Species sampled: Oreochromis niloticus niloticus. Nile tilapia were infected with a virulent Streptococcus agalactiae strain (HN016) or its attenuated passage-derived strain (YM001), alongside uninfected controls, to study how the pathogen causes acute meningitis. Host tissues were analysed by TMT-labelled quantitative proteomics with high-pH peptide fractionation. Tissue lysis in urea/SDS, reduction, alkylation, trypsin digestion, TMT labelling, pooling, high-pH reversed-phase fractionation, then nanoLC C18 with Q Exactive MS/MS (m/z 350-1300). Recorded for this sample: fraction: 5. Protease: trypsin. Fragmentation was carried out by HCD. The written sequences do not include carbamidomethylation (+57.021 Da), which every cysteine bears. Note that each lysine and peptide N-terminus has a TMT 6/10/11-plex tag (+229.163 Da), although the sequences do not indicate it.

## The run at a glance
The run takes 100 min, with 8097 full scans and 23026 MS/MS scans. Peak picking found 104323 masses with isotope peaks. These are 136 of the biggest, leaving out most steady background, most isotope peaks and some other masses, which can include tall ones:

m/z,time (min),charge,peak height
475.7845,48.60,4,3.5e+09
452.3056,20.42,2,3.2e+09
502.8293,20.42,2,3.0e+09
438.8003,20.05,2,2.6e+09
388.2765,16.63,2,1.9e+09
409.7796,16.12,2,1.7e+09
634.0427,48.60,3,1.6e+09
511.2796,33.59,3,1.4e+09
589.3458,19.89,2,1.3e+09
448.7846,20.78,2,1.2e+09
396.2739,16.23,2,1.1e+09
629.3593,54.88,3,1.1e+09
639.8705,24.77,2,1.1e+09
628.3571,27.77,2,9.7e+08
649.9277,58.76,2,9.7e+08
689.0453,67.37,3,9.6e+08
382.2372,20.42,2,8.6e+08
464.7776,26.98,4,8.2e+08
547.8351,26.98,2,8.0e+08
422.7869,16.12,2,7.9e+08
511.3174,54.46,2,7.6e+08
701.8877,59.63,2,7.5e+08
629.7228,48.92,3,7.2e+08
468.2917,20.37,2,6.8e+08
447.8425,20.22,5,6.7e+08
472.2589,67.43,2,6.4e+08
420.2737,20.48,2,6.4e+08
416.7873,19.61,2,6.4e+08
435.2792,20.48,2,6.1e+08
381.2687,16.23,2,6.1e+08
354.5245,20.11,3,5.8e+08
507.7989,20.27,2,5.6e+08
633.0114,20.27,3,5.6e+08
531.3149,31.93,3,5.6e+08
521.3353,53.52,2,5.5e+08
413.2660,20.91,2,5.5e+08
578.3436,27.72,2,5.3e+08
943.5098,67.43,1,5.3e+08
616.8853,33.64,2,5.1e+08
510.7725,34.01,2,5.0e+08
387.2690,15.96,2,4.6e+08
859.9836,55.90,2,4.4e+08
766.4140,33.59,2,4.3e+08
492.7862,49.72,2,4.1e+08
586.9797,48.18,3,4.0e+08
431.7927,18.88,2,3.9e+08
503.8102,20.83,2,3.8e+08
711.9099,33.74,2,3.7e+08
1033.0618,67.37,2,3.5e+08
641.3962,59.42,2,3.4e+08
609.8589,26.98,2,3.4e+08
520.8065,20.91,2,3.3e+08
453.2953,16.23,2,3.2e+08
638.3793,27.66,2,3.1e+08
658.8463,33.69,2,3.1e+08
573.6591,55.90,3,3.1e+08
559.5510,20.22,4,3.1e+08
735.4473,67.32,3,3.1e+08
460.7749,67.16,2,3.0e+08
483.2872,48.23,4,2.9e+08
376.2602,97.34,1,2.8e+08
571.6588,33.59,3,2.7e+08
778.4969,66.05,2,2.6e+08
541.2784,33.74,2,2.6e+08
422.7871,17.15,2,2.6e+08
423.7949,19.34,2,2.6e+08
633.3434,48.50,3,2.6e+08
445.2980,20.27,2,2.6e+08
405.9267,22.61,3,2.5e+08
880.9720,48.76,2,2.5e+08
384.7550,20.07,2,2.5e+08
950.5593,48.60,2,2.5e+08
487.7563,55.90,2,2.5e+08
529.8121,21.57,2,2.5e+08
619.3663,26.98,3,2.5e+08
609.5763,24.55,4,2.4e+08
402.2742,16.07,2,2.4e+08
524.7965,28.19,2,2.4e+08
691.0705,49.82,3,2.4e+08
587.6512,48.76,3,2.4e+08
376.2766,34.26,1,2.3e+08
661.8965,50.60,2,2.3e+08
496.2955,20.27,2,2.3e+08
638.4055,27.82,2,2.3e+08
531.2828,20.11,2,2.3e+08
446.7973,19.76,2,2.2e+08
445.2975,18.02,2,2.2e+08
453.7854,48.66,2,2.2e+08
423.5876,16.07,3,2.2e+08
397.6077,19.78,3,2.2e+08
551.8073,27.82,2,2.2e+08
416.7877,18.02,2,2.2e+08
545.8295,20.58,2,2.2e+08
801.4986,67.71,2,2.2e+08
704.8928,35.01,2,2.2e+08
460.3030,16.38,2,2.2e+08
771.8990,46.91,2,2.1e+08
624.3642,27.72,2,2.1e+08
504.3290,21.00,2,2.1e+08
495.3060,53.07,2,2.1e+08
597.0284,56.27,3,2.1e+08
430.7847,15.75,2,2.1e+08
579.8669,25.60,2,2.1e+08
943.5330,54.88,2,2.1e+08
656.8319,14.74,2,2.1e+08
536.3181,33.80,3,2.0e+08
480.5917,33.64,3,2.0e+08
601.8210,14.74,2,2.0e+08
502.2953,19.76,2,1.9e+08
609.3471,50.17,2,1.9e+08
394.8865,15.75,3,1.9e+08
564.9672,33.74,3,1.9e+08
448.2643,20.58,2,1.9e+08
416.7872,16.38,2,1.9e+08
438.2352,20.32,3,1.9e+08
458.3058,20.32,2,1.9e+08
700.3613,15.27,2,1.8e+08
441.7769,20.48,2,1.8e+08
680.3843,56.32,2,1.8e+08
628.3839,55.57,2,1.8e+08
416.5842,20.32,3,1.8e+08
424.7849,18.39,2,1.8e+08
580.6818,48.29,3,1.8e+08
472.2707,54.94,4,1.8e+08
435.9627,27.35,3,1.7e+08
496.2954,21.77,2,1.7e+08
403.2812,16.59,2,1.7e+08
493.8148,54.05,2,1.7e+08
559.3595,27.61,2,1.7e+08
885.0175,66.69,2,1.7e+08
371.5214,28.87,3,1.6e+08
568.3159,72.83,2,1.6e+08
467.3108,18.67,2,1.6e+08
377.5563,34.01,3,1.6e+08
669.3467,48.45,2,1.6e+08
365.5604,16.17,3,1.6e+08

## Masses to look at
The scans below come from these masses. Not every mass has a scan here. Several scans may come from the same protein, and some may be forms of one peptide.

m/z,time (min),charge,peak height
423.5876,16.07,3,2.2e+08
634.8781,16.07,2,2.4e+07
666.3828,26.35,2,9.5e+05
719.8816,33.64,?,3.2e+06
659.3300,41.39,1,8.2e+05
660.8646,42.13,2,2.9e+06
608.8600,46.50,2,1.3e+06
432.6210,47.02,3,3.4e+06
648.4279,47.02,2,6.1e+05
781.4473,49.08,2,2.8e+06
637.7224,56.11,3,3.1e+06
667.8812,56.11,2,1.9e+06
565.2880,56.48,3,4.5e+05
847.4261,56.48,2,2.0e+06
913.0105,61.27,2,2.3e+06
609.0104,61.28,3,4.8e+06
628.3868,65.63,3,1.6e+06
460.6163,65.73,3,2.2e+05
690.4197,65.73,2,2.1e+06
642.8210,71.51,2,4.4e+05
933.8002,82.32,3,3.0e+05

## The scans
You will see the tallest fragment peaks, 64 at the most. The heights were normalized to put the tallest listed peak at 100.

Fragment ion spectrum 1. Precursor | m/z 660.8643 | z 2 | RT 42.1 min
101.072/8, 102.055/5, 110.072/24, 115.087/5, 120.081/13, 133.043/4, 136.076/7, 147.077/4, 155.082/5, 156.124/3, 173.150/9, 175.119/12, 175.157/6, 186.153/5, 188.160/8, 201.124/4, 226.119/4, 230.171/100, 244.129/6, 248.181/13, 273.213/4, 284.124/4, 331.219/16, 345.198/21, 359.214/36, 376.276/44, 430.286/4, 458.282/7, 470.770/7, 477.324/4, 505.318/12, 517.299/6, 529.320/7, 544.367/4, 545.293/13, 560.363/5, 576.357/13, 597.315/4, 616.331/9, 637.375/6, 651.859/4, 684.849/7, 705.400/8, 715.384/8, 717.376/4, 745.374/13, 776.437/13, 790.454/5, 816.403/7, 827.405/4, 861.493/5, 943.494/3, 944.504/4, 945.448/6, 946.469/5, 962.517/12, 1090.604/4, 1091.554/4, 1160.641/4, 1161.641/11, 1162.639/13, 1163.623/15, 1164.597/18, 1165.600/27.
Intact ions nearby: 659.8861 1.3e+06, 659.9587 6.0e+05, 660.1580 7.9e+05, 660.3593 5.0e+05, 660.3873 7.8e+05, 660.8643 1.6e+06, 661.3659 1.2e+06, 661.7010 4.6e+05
Proposed peptide: EWAEAEK, 99%
Source protein: Thyroid hormone receptor interactor 10 (TRIP10, I3IUI3)
Ions assigned: {"376.276": "y1", "505.318": "y2", "576.357": "y3", "705.400": "y4", "776.437": "y5", "962.517": "y6", "359.214": "b1", "545.293": "b2", "616.331": "b3", "745.374": "b4", "816.403": "b5", "945.448": "b6", "944.504": "y6-18", "331.219": "a1", "517.299": "a2", "717.376": "a4", "651.859": "parent-18^2", "102.055": "Imm-E", "230.171": "cleaved tag"}

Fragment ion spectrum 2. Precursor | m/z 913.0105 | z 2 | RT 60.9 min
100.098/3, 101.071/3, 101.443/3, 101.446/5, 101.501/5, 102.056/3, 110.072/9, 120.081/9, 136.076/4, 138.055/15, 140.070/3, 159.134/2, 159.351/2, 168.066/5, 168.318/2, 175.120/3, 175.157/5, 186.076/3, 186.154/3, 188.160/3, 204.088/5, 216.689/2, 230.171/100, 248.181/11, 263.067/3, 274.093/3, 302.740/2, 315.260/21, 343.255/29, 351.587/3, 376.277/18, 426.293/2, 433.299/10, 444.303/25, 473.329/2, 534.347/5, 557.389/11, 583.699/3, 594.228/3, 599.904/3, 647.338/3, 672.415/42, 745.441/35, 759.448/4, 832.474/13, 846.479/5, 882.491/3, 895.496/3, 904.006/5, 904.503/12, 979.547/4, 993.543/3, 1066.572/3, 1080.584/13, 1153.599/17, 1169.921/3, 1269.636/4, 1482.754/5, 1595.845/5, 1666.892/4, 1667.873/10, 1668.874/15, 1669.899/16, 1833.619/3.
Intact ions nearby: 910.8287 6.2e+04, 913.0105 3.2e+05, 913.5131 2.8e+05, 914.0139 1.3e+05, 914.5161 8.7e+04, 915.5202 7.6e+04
Proposed peptide: LTLDSSFSPNTGK, 99%
Source protein: Non-selective voltage-gated ion channel VDAC1 (VDAC1, A0A669B5T5)
Ions assigned: {"376.277": "y1", "433.299": "y2", "534.347": "y3", "745.441": "y5", "832.474": "y6", "979.547": "y7", "1066.572": "y8", "1153.599": "y9", "343.255": "b1", "444.303": "b2", "557.389": "b3", "672.415": "b4", "759.448": "b5", "846.479": "b6", "993.543": "b7", "1080.584": "b8", "426.293": "b2-18", "315.260": "a1", "904.006": "parent-18^2", "904.503": "parent-17^2", "120.081": "Imm-F", "230.171": "cleaved tag"}

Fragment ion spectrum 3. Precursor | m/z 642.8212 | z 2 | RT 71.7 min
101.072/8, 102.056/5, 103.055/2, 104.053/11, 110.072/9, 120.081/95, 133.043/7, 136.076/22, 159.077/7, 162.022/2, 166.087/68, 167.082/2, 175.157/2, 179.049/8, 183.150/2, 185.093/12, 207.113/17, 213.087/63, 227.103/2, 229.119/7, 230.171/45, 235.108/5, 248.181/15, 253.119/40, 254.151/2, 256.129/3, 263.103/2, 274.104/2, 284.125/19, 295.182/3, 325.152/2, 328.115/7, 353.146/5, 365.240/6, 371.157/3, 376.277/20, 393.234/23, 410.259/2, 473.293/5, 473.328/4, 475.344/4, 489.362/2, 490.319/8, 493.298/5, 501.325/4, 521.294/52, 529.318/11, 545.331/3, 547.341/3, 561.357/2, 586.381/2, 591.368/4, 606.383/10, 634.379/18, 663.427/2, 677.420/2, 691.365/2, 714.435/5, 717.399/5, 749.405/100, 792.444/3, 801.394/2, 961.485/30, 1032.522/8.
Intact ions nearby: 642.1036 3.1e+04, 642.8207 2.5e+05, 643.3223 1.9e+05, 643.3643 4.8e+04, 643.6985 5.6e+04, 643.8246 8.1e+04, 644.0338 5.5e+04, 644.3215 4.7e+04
Proposed peptide: YQIDPDASF, 99%
Source protein: Non-selective voltage-gated ion channel VDAC1 (VDAC1, A0A669B5T5)
Ions assigned: {"166.087": "y1", "253.119": "y2", "393.234": "b1", "521.294": "b2", "634.379": "b3", "749.405": "b4", "961.485": "b6", "1032.522": "b7", "235.108": "y2-18", "365.240": "a1", "493.298": "a2", "606.383": "a3", "159.077": "int AS", "185.093": "int DP-28", "213.087": "int DP", "229.119": "int ID", "274.104": "int DAS", "284.125": "int PDA", "328.115": "int DPD", "371.157": "int PDAS", "101.072": "Imm-Q", "120.081": "Imm-F", "136.076": "Imm-Y", "230.171": "cleaved tag"}

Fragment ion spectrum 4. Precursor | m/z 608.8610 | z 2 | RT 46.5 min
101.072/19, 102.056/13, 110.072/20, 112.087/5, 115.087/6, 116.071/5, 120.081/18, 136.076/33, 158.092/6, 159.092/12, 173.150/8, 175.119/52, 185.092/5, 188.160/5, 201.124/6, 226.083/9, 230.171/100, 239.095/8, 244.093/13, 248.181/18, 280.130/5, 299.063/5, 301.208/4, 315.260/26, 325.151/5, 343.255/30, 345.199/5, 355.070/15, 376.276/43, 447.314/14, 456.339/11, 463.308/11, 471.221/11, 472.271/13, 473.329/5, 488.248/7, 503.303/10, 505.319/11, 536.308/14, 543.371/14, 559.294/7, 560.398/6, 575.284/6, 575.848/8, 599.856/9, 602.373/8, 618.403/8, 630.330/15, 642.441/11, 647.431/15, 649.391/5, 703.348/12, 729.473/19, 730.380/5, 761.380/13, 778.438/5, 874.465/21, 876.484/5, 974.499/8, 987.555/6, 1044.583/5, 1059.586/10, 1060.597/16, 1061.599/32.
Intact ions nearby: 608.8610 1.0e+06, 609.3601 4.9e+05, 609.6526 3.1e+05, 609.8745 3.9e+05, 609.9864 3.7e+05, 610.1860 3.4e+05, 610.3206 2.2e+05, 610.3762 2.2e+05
Proposed peptide: LLSVSPSER, 99%
Source protein: Protein 4.1 (LOC100702839, A0A669D0K5)
Ions assigned: {"175.119": "y1", "488.248": "y4", "575.284": "y5", "761.380": "y7", "874.465": "y8", "343.255": "b1", "456.339": "b2", "543.371": "b3", "642.441": "b4", "729.473": "b5", "158.092": "y1-17", "471.221": "y4-17", "315.260": "a1", "599.856": "parent-18^2", "102.056": "Imm-E", "112.087": "Imm-R-17", "230.171": "cleaved tag"}

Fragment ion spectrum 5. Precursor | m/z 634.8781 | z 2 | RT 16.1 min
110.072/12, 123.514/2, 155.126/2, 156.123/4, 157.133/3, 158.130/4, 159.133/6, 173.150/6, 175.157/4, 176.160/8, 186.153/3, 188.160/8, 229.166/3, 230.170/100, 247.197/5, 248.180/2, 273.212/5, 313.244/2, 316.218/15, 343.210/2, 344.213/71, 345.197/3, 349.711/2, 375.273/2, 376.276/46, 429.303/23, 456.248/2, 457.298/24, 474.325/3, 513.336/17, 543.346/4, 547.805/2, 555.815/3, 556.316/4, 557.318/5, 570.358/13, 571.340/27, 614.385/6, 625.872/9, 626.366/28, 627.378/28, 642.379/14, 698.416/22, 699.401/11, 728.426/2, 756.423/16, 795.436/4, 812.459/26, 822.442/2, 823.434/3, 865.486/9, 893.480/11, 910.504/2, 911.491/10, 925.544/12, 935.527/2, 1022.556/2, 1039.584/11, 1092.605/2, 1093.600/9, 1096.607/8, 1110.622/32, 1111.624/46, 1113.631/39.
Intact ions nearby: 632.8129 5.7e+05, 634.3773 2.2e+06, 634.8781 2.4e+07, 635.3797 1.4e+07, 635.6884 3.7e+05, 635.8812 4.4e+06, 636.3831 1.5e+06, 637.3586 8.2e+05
Proposed peptide: NINAGGHK, 99%
Source protein: Non-selective voltage-gated ion channel VDAC1 (VDAC1, A0A669B5T5)
Ions assigned: {"376.276": "y1", "513.336": "y2", "570.358": "y3", "627.378": "y4", "698.416": "y5", "349.711": "y5^2", "812.459": "y6", "925.544": "y7", "344.213": "b1", "457.298": "b2", "571.340": "b3", "642.379": "b4", "699.401": "b5", "756.423": "b6", "893.480": "b7", "795.436": "y6-17", "316.218": "a1", "429.303": "a2", "543.346": "a3", "614.385": "a4", "728.426": "a6", "865.486": "a7", "625.872": "parent-18^2", "626.366": "parent-17^2", "110.072": "Imm-H", "230.170": "cleaved tag"}

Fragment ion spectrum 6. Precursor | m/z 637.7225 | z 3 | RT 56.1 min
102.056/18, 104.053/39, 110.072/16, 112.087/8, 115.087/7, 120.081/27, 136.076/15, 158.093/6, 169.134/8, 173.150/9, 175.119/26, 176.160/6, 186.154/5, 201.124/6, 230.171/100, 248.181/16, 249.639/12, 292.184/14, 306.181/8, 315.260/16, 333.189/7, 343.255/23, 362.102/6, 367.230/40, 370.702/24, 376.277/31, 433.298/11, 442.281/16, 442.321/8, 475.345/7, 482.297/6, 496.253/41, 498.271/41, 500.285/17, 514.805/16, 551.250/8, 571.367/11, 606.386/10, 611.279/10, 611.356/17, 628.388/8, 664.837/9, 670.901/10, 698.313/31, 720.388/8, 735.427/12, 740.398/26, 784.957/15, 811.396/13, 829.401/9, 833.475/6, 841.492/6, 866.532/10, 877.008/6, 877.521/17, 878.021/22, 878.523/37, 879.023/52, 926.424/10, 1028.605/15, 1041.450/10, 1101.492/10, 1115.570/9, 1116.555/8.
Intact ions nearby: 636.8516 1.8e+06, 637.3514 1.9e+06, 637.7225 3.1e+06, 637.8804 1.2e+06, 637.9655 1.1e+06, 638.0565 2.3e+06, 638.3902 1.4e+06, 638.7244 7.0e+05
Proposed peptide: IVEGVRPPVEMVK, 99%
Source protein: Protein 4.1 (LOC100702839, A0A669D0K5)
Ions assigned: {"376.277": "y1", "475.345": "y2", "606.386": "y3", "735.427": "y4", "1028.605": "y7", "514.805": "y7^2", "670.901": "y10^2", "784.957": "y12^2", "343.255": "b1", "442.321": "b2", "571.367": "b3", "628.388": "b4", "442.281": "b6^2", "866.532": "b6-17", "482.297": "b7-17^2", "315.260": "a1", "102.056": "Imm-E", "104.053": "Imm-M", "112.087": "Imm-R-17", "230.171": "cleaved tag"}

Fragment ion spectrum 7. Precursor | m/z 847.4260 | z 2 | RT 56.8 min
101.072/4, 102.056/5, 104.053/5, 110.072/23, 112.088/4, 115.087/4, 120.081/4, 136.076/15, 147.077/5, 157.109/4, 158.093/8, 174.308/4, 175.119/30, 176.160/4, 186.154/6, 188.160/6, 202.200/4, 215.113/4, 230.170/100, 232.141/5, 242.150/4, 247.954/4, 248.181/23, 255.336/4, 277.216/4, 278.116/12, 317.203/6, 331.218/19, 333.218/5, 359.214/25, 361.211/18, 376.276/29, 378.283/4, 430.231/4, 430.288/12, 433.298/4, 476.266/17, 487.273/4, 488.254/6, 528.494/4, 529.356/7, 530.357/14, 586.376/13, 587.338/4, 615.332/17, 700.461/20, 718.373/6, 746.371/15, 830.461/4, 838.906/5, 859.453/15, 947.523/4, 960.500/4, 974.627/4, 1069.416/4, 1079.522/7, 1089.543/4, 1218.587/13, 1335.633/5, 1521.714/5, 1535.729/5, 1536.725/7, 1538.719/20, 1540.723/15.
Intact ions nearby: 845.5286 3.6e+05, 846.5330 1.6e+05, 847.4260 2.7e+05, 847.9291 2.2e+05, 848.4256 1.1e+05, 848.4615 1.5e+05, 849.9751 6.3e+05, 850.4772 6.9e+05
Proposed peptide: EQQMITEEMIGR, 99%
Source protein: Protein 4.1 (LOC100702839, A0A669D0K5)
Ions assigned: {"175.119": "y1", "232.141": "y2", "476.266": "y4", "1079.522": "y9", "1335.633": "y11", "359.214": "b1", "487.273": "b2", "615.332": "b3", "746.371": "b4", "859.453": "b5", "960.500": "b6", "1089.543": "b7", "1218.587": "b8", "157.109": "y1-18", "158.093": "y1-17", "215.113": "y2-17", "331.218": "a1", "587.338": "a3", "718.373": "a4", "838.906": "parent-17^2", "101.072": "Imm-Q", "102.056": "Imm-E", "104.053": "Imm-M", "112.088": "Imm-R-17", "230.170": "cleaved tag"}

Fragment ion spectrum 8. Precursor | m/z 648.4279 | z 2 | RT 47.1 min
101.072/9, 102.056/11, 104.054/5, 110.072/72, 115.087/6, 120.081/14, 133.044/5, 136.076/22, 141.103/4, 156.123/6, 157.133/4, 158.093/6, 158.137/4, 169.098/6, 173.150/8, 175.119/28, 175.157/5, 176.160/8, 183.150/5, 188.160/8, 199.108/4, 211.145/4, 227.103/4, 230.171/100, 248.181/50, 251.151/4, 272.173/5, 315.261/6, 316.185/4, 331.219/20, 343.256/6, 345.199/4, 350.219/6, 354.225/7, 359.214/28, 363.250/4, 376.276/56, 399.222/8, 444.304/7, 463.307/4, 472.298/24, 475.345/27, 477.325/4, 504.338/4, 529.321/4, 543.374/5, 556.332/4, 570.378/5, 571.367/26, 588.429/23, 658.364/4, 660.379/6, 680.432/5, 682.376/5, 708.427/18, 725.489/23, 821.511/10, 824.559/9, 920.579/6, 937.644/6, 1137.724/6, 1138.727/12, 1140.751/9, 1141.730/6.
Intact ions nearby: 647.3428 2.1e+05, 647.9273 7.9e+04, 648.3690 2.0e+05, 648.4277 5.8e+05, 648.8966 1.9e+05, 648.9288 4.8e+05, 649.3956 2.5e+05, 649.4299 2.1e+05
Proposed peptide: ELVHLVK, 99%
Source protein: Chitinase domain-containing protein 1 (chid1, A0A669E1L4)
Ions assigned: {"376.276": "y1", "475.345": "y2", "588.429": "y3", "725.489": "y4", "363.250": "y4^2", "824.559": "y5", "937.644": "y6", "359.214": "b1", "472.298": "b2", "571.367": "b3", "708.427": "b4", "821.511": "b5", "920.579": "b6", "331.219": "a1", "444.304": "a2", "543.374": "a3", "680.432": "a4", "251.151": "int HL", "350.219": "int LVH", "463.307": "int LVHL", "102.056": "Imm-E", "110.072": "Imm-H", "230.171": "cleaved tag"}

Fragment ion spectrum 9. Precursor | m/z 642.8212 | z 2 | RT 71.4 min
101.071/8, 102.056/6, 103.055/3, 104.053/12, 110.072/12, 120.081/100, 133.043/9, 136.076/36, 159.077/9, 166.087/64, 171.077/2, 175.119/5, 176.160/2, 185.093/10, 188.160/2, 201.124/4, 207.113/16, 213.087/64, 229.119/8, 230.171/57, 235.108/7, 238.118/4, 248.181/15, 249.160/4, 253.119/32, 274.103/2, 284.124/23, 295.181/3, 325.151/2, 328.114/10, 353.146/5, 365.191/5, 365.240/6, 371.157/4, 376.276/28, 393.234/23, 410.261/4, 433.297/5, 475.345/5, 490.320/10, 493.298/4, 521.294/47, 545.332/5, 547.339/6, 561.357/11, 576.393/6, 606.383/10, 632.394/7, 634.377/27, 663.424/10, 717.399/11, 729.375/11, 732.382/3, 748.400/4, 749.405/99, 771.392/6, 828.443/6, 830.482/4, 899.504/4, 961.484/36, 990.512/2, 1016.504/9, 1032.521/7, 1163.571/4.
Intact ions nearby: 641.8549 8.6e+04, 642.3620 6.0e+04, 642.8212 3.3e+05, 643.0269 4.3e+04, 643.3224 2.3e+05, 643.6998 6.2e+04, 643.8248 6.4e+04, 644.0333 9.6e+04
The same precursor as scan 3 and at about the same time. Shared peaks include scan 3's b1, b2, b3, b4, b6, b7, y1 and y2.
Proposed peptide: YQIDPDASF, 99%
Source protein: Non-selective voltage-gated ion channel VDAC1 (VDAC1, A0A669B5T5)
Ions assigned: {"166.087": "y1", "253.119": "y2", "393.234": "b1", "521.294": "b2", "634.377": "b3", "749.405": "b4", "961.484": "b6", "1032.521": "b7", "235.108": "y2-18", "732.382": "b4-17", "828.443": "b5-18", "365.240": "a1", "493.298": "a2", "606.383": "a3", "159.077": "int AS", "185.093": "int DP-28", "201.124": "int ID-28", "213.087": "int DP", "229.119": "int ID", "274.103": "int DAS", "284.124": "int PDA", "328.114": "int DPD", "371.157": "int PDAS", "101.071": "Imm-Q", "120.081": "Imm-F", "136.076": "Imm-Y", "230.171": "cleaved tag"}

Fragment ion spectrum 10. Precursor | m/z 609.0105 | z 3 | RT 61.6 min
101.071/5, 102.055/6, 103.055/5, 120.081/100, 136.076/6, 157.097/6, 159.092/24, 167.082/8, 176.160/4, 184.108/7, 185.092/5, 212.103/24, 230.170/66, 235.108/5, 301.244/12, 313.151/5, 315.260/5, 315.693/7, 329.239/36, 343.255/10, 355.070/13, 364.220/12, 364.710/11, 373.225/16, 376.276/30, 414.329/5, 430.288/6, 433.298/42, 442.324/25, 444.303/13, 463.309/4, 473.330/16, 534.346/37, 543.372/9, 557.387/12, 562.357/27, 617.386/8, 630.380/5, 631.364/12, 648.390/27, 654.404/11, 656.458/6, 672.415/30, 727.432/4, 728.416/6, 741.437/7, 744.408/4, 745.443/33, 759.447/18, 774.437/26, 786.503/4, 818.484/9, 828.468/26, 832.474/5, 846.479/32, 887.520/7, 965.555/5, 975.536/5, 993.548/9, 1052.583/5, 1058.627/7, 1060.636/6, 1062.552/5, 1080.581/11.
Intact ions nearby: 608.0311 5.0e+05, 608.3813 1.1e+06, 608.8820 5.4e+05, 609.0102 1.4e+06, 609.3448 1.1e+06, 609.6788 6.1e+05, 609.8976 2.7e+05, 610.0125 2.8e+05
The same neutral mass as scan 2, in a different charge state. Recurring here: scan 2's b6, b7, b8, y1, y2, y3, y5 and y6.
Proposed peptide: LTLDSSFSPNTGK, 99%
Source protein: Non-selective voltage-gated ion channel VDAC1 (VDAC1, A0A669B5T5)
Ions assigned: {"376.276": "y1", "433.298": "y2", "534.346": "y3", "648.390": "y4", "745.443": "y5", "373.225": "y5^2", "832.474": "y6", "343.255": "b1", "444.303": "b2", "557.387": "b3", "672.415": "b4", "759.447": "b5", "846.479": "b6", "993.548": "b7", "1080.581": "b8", "630.380": "y4-18", "631.364": "y4-17", "315.693": "y4-18^2", "727.432": "y5-18", "728.416": "y5-17", "364.220": "y5-18^2", "364.710": "y5-17^2", "654.404": "b4-18", "741.437": "b5-18", "828.468": "b6-18", "975.536": "b7-18", "315.260": "a1", "818.484": "a6", "965.555": "a7", "1052.583": "a8", "157.097": "int SP-28", "167.082": "int SP-18", "184.108": "int PN-28", "185.092": "int SP", "212.103": "int PN", "235.108": "int SF", "313.151": "int PNT", "120.081": "Imm-F", "230.170": "cleaved tag"}

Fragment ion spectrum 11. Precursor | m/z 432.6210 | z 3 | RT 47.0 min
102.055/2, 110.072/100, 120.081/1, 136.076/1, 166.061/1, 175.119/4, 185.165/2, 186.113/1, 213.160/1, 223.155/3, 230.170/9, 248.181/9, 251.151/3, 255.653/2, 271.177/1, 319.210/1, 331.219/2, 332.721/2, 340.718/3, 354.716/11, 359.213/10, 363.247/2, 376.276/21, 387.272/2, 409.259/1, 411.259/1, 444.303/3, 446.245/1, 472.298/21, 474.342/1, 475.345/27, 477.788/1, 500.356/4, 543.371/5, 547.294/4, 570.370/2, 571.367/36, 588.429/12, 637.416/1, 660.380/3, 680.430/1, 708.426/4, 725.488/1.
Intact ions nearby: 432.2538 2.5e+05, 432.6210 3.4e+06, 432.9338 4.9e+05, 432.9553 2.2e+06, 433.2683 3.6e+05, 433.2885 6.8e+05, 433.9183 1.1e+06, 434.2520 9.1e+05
Same neutral mass as scan 8, in a different charge state and at about the same time. Recurring here: scan 8's b2, b3, b4, y1, y2, y3, y4 and y4^2.
Proposed peptide: ELVHLVK, 99%
Source protein: Chitinase domain-containing protein 1 (chid1, A0A669E1L4)
Ions assigned: {"376.276": "y1", "475.345": "y2", "588.429": "y3", "725.488": "y4", "363.247": "y4^2", "359.213": "b1", "472.298": "b2", "571.367": "b3", "708.426": "b4", "354.716": "b4^2", "411.259": "b5^2", "331.219": "a1", "444.303": "a2", "543.371": "a3", "680.430": "a4", "185.165": "int LV-28", "213.160": "int LV", "223.155": "int HL-28", "251.151": "int HL", "102.055": "Imm-E", "110.072": "Imm-H", "230.170": "cleaved tag"}

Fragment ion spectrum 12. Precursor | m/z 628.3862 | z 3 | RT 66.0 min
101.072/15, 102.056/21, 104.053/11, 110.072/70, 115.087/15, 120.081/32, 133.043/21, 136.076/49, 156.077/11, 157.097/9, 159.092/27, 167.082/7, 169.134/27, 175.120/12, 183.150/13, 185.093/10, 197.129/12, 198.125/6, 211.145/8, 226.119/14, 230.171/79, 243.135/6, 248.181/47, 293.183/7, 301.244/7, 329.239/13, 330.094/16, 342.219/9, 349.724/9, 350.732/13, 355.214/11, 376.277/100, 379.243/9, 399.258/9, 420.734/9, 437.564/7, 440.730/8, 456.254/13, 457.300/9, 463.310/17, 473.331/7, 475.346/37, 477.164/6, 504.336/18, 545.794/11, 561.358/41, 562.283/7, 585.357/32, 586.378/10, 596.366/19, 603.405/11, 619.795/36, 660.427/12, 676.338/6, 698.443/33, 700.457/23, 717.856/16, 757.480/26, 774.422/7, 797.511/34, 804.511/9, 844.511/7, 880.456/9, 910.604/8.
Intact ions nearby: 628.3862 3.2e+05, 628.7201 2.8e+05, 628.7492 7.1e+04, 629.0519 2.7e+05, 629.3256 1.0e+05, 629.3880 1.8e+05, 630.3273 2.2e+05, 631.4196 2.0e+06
Proposed peptide: VQQLVLESPVGQK, 99%
Source protein: leucine--tRNA ligase (LARS2, I3JI90)
Ions assigned: {"376.277": "y1", "504.336": "y2", "561.358": "y3", "660.427": "y4", "757.480": "y5", "379.243": "y5^2", "844.511": "y6", "329.239": "b1", "457.300": "b2", "585.357": "b3", "698.443": "b4", "797.511": "b5", "301.244": "a1", "101.072": "Imm-Q", "102.056": "Imm-E", "230.171": "cleaved tag"}

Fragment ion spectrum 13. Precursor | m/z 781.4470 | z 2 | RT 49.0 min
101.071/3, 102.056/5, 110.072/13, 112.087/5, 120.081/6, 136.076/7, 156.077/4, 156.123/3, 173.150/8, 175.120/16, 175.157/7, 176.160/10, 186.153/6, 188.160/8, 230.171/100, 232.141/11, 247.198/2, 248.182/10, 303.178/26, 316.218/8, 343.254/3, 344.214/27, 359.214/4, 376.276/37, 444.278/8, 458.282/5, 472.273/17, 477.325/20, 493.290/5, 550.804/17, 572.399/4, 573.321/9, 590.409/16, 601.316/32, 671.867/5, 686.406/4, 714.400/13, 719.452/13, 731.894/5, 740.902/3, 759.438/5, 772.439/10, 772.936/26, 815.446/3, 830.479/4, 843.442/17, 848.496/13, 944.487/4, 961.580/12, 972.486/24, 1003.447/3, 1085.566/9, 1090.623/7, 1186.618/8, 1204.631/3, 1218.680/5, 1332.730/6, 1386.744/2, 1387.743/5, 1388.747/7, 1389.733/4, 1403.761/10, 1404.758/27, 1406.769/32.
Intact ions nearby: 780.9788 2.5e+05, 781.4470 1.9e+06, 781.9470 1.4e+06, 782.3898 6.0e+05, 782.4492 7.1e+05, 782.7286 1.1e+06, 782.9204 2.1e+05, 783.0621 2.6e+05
Proposed peptide: NQEIEELTK, 99%
Source protein: Transforming, acidic coiled-coil containing protein 1 (tacc1, A0A669DMA7)
Ions assigned: {"376.276": "y1", "477.325": "y2", "590.409": "y3", "719.452": "y4", "848.496": "y5", "961.580": "y6", "1090.623": "y7", "1218.680": "y8", "344.214": "b1", "472.273": "b2", "601.316": "b3", "714.400": "b4", "843.442": "b5", "972.486": "b6", "1085.566": "b7", "1186.618": "b8", "572.399": "y3-18", "830.479": "y5-18", "316.218": "a1", "444.278": "a2", "573.321": "a3", "686.406": "a4", "815.446": "a5", "944.487": "a6", "772.439": "parent-18^2", "772.936": "parent-17^2", "101.071": "Imm-Q", "102.056": "Imm-E", "230.171": "cleaved tag"}

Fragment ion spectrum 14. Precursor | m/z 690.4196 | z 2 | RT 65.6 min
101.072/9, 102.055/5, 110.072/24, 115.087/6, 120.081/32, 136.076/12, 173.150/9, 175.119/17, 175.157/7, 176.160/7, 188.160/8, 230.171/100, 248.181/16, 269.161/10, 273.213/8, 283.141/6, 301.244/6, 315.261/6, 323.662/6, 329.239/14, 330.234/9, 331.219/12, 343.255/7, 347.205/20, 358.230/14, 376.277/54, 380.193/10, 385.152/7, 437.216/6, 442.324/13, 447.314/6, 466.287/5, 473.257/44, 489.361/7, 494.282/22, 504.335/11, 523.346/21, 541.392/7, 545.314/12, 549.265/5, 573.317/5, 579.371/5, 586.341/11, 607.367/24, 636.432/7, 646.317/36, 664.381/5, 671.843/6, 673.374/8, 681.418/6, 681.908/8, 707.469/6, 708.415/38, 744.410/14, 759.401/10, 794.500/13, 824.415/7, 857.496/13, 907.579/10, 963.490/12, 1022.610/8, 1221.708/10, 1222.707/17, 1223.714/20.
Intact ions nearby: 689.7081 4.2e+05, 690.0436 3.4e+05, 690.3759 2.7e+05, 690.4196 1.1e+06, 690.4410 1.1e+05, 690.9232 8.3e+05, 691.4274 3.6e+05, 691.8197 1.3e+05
Proposed peptide: QDISAIFK, 99%
Source protein: ADP-ribosylation factor GTPase-activating protein 3 (ARFGAP3, I3JZQ7)
Ions assigned: {"376.277": "y1", "523.346": "y2", "636.432": "y3", "707.469": "y4", "794.500": "y5", "907.579": "y6", "1022.610": "y7", "358.230": "b1", "473.257": "b2", "586.341": "b3", "673.374": "b4", "744.410": "b5", "857.496": "b6", "330.234": "a1", "681.418": "parent-18^2", "681.908": "parent-17^2", "101.072": "Imm-Q", "120.081": "Imm-F", "230.171": "cleaved tag"}

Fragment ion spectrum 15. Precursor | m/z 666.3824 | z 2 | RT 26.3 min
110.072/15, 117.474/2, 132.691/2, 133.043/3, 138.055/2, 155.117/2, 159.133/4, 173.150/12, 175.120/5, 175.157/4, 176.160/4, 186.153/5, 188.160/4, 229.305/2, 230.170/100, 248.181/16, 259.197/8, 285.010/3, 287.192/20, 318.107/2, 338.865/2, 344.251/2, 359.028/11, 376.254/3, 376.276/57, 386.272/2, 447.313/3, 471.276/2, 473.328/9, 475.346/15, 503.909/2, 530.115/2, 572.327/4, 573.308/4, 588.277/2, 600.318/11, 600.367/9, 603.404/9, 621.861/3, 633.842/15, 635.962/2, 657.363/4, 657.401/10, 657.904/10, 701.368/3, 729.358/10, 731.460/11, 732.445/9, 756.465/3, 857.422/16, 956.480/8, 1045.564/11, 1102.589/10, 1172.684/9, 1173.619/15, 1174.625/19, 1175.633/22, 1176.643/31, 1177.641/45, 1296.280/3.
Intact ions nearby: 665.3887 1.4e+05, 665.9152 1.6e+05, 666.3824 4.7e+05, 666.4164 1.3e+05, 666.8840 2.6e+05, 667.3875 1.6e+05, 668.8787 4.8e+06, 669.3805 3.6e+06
Proposed peptide: GPSEEQVK, 99%
Source protein: Protein 4.1 (LOC100702839, A0A669D0K5)
Ions assigned: {"376.276": "y1", "475.346": "y2", "603.404": "y3", "732.445": "y4", "1045.564": "y7", "287.192": "b1", "471.276": "b3", "600.318": "b4", "729.358": "b5", "857.422": "b6", "956.480": "b7", "259.197": "a1", "572.327": "a4", "701.368": "a5", "230.170": "cleaved tag"}

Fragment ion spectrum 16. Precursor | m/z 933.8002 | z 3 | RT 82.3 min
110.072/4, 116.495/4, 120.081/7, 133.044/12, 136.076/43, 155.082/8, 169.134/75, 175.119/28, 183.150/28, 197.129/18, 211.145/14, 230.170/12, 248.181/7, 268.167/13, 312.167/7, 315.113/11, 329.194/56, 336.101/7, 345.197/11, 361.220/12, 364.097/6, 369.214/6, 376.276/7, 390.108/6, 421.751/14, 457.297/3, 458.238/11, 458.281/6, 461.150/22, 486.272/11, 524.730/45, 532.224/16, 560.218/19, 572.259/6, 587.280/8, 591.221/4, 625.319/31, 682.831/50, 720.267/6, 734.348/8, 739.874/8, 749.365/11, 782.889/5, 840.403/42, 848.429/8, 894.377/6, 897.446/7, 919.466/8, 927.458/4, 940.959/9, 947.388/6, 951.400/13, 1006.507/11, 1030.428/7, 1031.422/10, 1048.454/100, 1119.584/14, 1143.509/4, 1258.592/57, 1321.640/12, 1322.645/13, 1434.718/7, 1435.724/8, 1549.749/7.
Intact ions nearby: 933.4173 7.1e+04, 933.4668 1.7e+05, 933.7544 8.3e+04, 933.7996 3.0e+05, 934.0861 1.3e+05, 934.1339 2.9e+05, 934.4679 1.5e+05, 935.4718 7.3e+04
Proposed peptide: DILRDEYDDLSDLSAVQMESVR via the M+1 peak, 99%
Source protein: Progesterone receptor membrane component 2 (PGRMC2, A0A669D4C2)
Ions assigned: {"175.119": "y1", "361.220": "y3", "749.365": "y6", "848.429": "y7", "919.466": "y8", "1006.507": "y9", "1119.584": "y10", "1321.640": "y12", "1434.718": "y13", "1549.749": "y14", "345.197": "b1", "458.281": "b2", "421.751": "b5^2", "486.272": "b6^2", "625.319": "b8^2", "682.831": "b9^2", "782.889": "b11^2", "840.403": "b12^2", "927.458": "parent-18^3", "136.076": "Imm-Y", "230.170": "cleaved tag", "1322.645": "y12 M+1", "1435.724": "y13 M+1"}

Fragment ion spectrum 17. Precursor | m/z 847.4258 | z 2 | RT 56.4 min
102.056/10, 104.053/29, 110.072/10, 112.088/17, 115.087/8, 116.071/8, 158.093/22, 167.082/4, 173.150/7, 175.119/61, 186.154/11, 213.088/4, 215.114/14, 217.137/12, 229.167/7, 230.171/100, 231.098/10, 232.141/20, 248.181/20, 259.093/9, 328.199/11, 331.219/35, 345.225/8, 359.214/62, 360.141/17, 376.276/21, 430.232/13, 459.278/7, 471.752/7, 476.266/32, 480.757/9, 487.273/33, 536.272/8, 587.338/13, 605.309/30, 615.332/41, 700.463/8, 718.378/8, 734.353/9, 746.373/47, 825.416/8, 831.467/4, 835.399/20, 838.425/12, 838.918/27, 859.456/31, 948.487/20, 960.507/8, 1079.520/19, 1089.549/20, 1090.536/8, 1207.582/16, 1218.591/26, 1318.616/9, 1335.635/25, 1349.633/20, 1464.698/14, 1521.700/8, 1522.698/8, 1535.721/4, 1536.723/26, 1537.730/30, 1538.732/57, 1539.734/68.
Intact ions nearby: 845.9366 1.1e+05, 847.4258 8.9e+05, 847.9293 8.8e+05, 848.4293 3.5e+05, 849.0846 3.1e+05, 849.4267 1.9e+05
Same precursor as scan 7 and at about the same time. Recurring here: scan 7's b6, b7, b8, y1, y2, y4, y9 and y11.
Proposed peptide: EQQMITEEMIGR, 99%
Source protein: Protein 4.1 (LOC100702839, A0A669D0K5)
Ions assigned: {"175.119": "y1", "232.141": "y2", "345.225": "y3", "476.266": "y4", "605.309": "y5", "734.353": "y6", "835.399": "y7", "948.487": "y8", "1079.520": "y9", "1207.582": "y10", "1335.635": "y11", "359.214": "b1", "487.273": "b2", "615.332": "b3", "746.373": "b4", "859.456": "b5", "960.507": "b6", "1089.549": "b7", "1218.591": "b8", "1349.633": "b9", "158.093": "y1-17", "215.114": "y2-17", "328.199": "y3-17", "1318.616": "y11-17", "331.219": "a1", "459.278": "a2", "587.338": "a3", "718.378": "a4", "831.467": "a5", "838.425": "parent-18^2", "838.918": "parent-17^2", "213.088": "int TE-18", "231.098": "int TE", "259.093": "int EE", "360.141": "int TEE", "102.056": "Imm-E", "104.053": "Imm-M", "112.088": "Imm-R-17", "230.171": "cleaved tag"}

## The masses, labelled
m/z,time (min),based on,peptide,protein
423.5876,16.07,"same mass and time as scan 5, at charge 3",NINAGGHK,VDAC1
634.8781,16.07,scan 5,NINAGGHK,VDAC1
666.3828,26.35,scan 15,GPSEEQVK,Protein 4.1 (A0A669D0K5)
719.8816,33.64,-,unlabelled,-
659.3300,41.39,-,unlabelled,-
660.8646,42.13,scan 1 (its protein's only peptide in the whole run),EWAEAEK,TRIP10 (rests on one peptide)
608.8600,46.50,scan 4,LLSVSPSER,Protein 4.1 (A0A669D0K5)
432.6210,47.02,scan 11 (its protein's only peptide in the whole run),ELVHLVK,chid1 (rests on one peptide)
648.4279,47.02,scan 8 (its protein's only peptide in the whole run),ELVHLVK,chid1 (rests on one peptide)
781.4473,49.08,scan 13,NQEIEELTK,tacc1
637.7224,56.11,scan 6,IVEGVRPPVEMVK,Protein 4.1 (A0A669D0K5)
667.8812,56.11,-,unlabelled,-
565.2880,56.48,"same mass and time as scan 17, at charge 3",EQQMITEEMIGR,Protein 4.1 (A0A669D0K5)
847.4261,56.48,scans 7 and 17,EQQMITEEMIGR,Protein 4.1 (A0A669D0K5)
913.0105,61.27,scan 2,LTLDSSFSPNTGK,VDAC1
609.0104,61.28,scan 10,LTLDSSFSPNTGK,VDAC1
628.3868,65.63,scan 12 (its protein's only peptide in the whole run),VQQLVLESPVGQK,LARS2 (rests on one peptide)
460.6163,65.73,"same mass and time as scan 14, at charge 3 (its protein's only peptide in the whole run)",QDISAIFK,ARFGAP3 (rests on one peptide)
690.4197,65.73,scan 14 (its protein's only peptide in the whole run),QDISAIFK,ARFGAP3 (rests on one peptide)
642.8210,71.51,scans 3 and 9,YQIDPDASF,VDAC1
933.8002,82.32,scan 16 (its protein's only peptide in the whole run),DILRDEYDDLSDLSAVQMESVR via the M+1 peak,PGRMC2 (rests on one peptide)

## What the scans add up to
- Scans 2, 3, 5, 9 and 10: 3 peptides of Non-selective voltage-gated ion channel VDAC1 (VDAC1, A0A669B5T5). These scans cover residues 132-144, 260-268 and 302-309 of its 318 residues.
- Scans 4, 6, 7, 15 and 17: 4 peptides of Protein 4.1 (LOC100702839, A0A669D0K5). These scans cover residues 410-417, 1012-1020, 1039-1050 and 1730-1742 of its 2306 residues.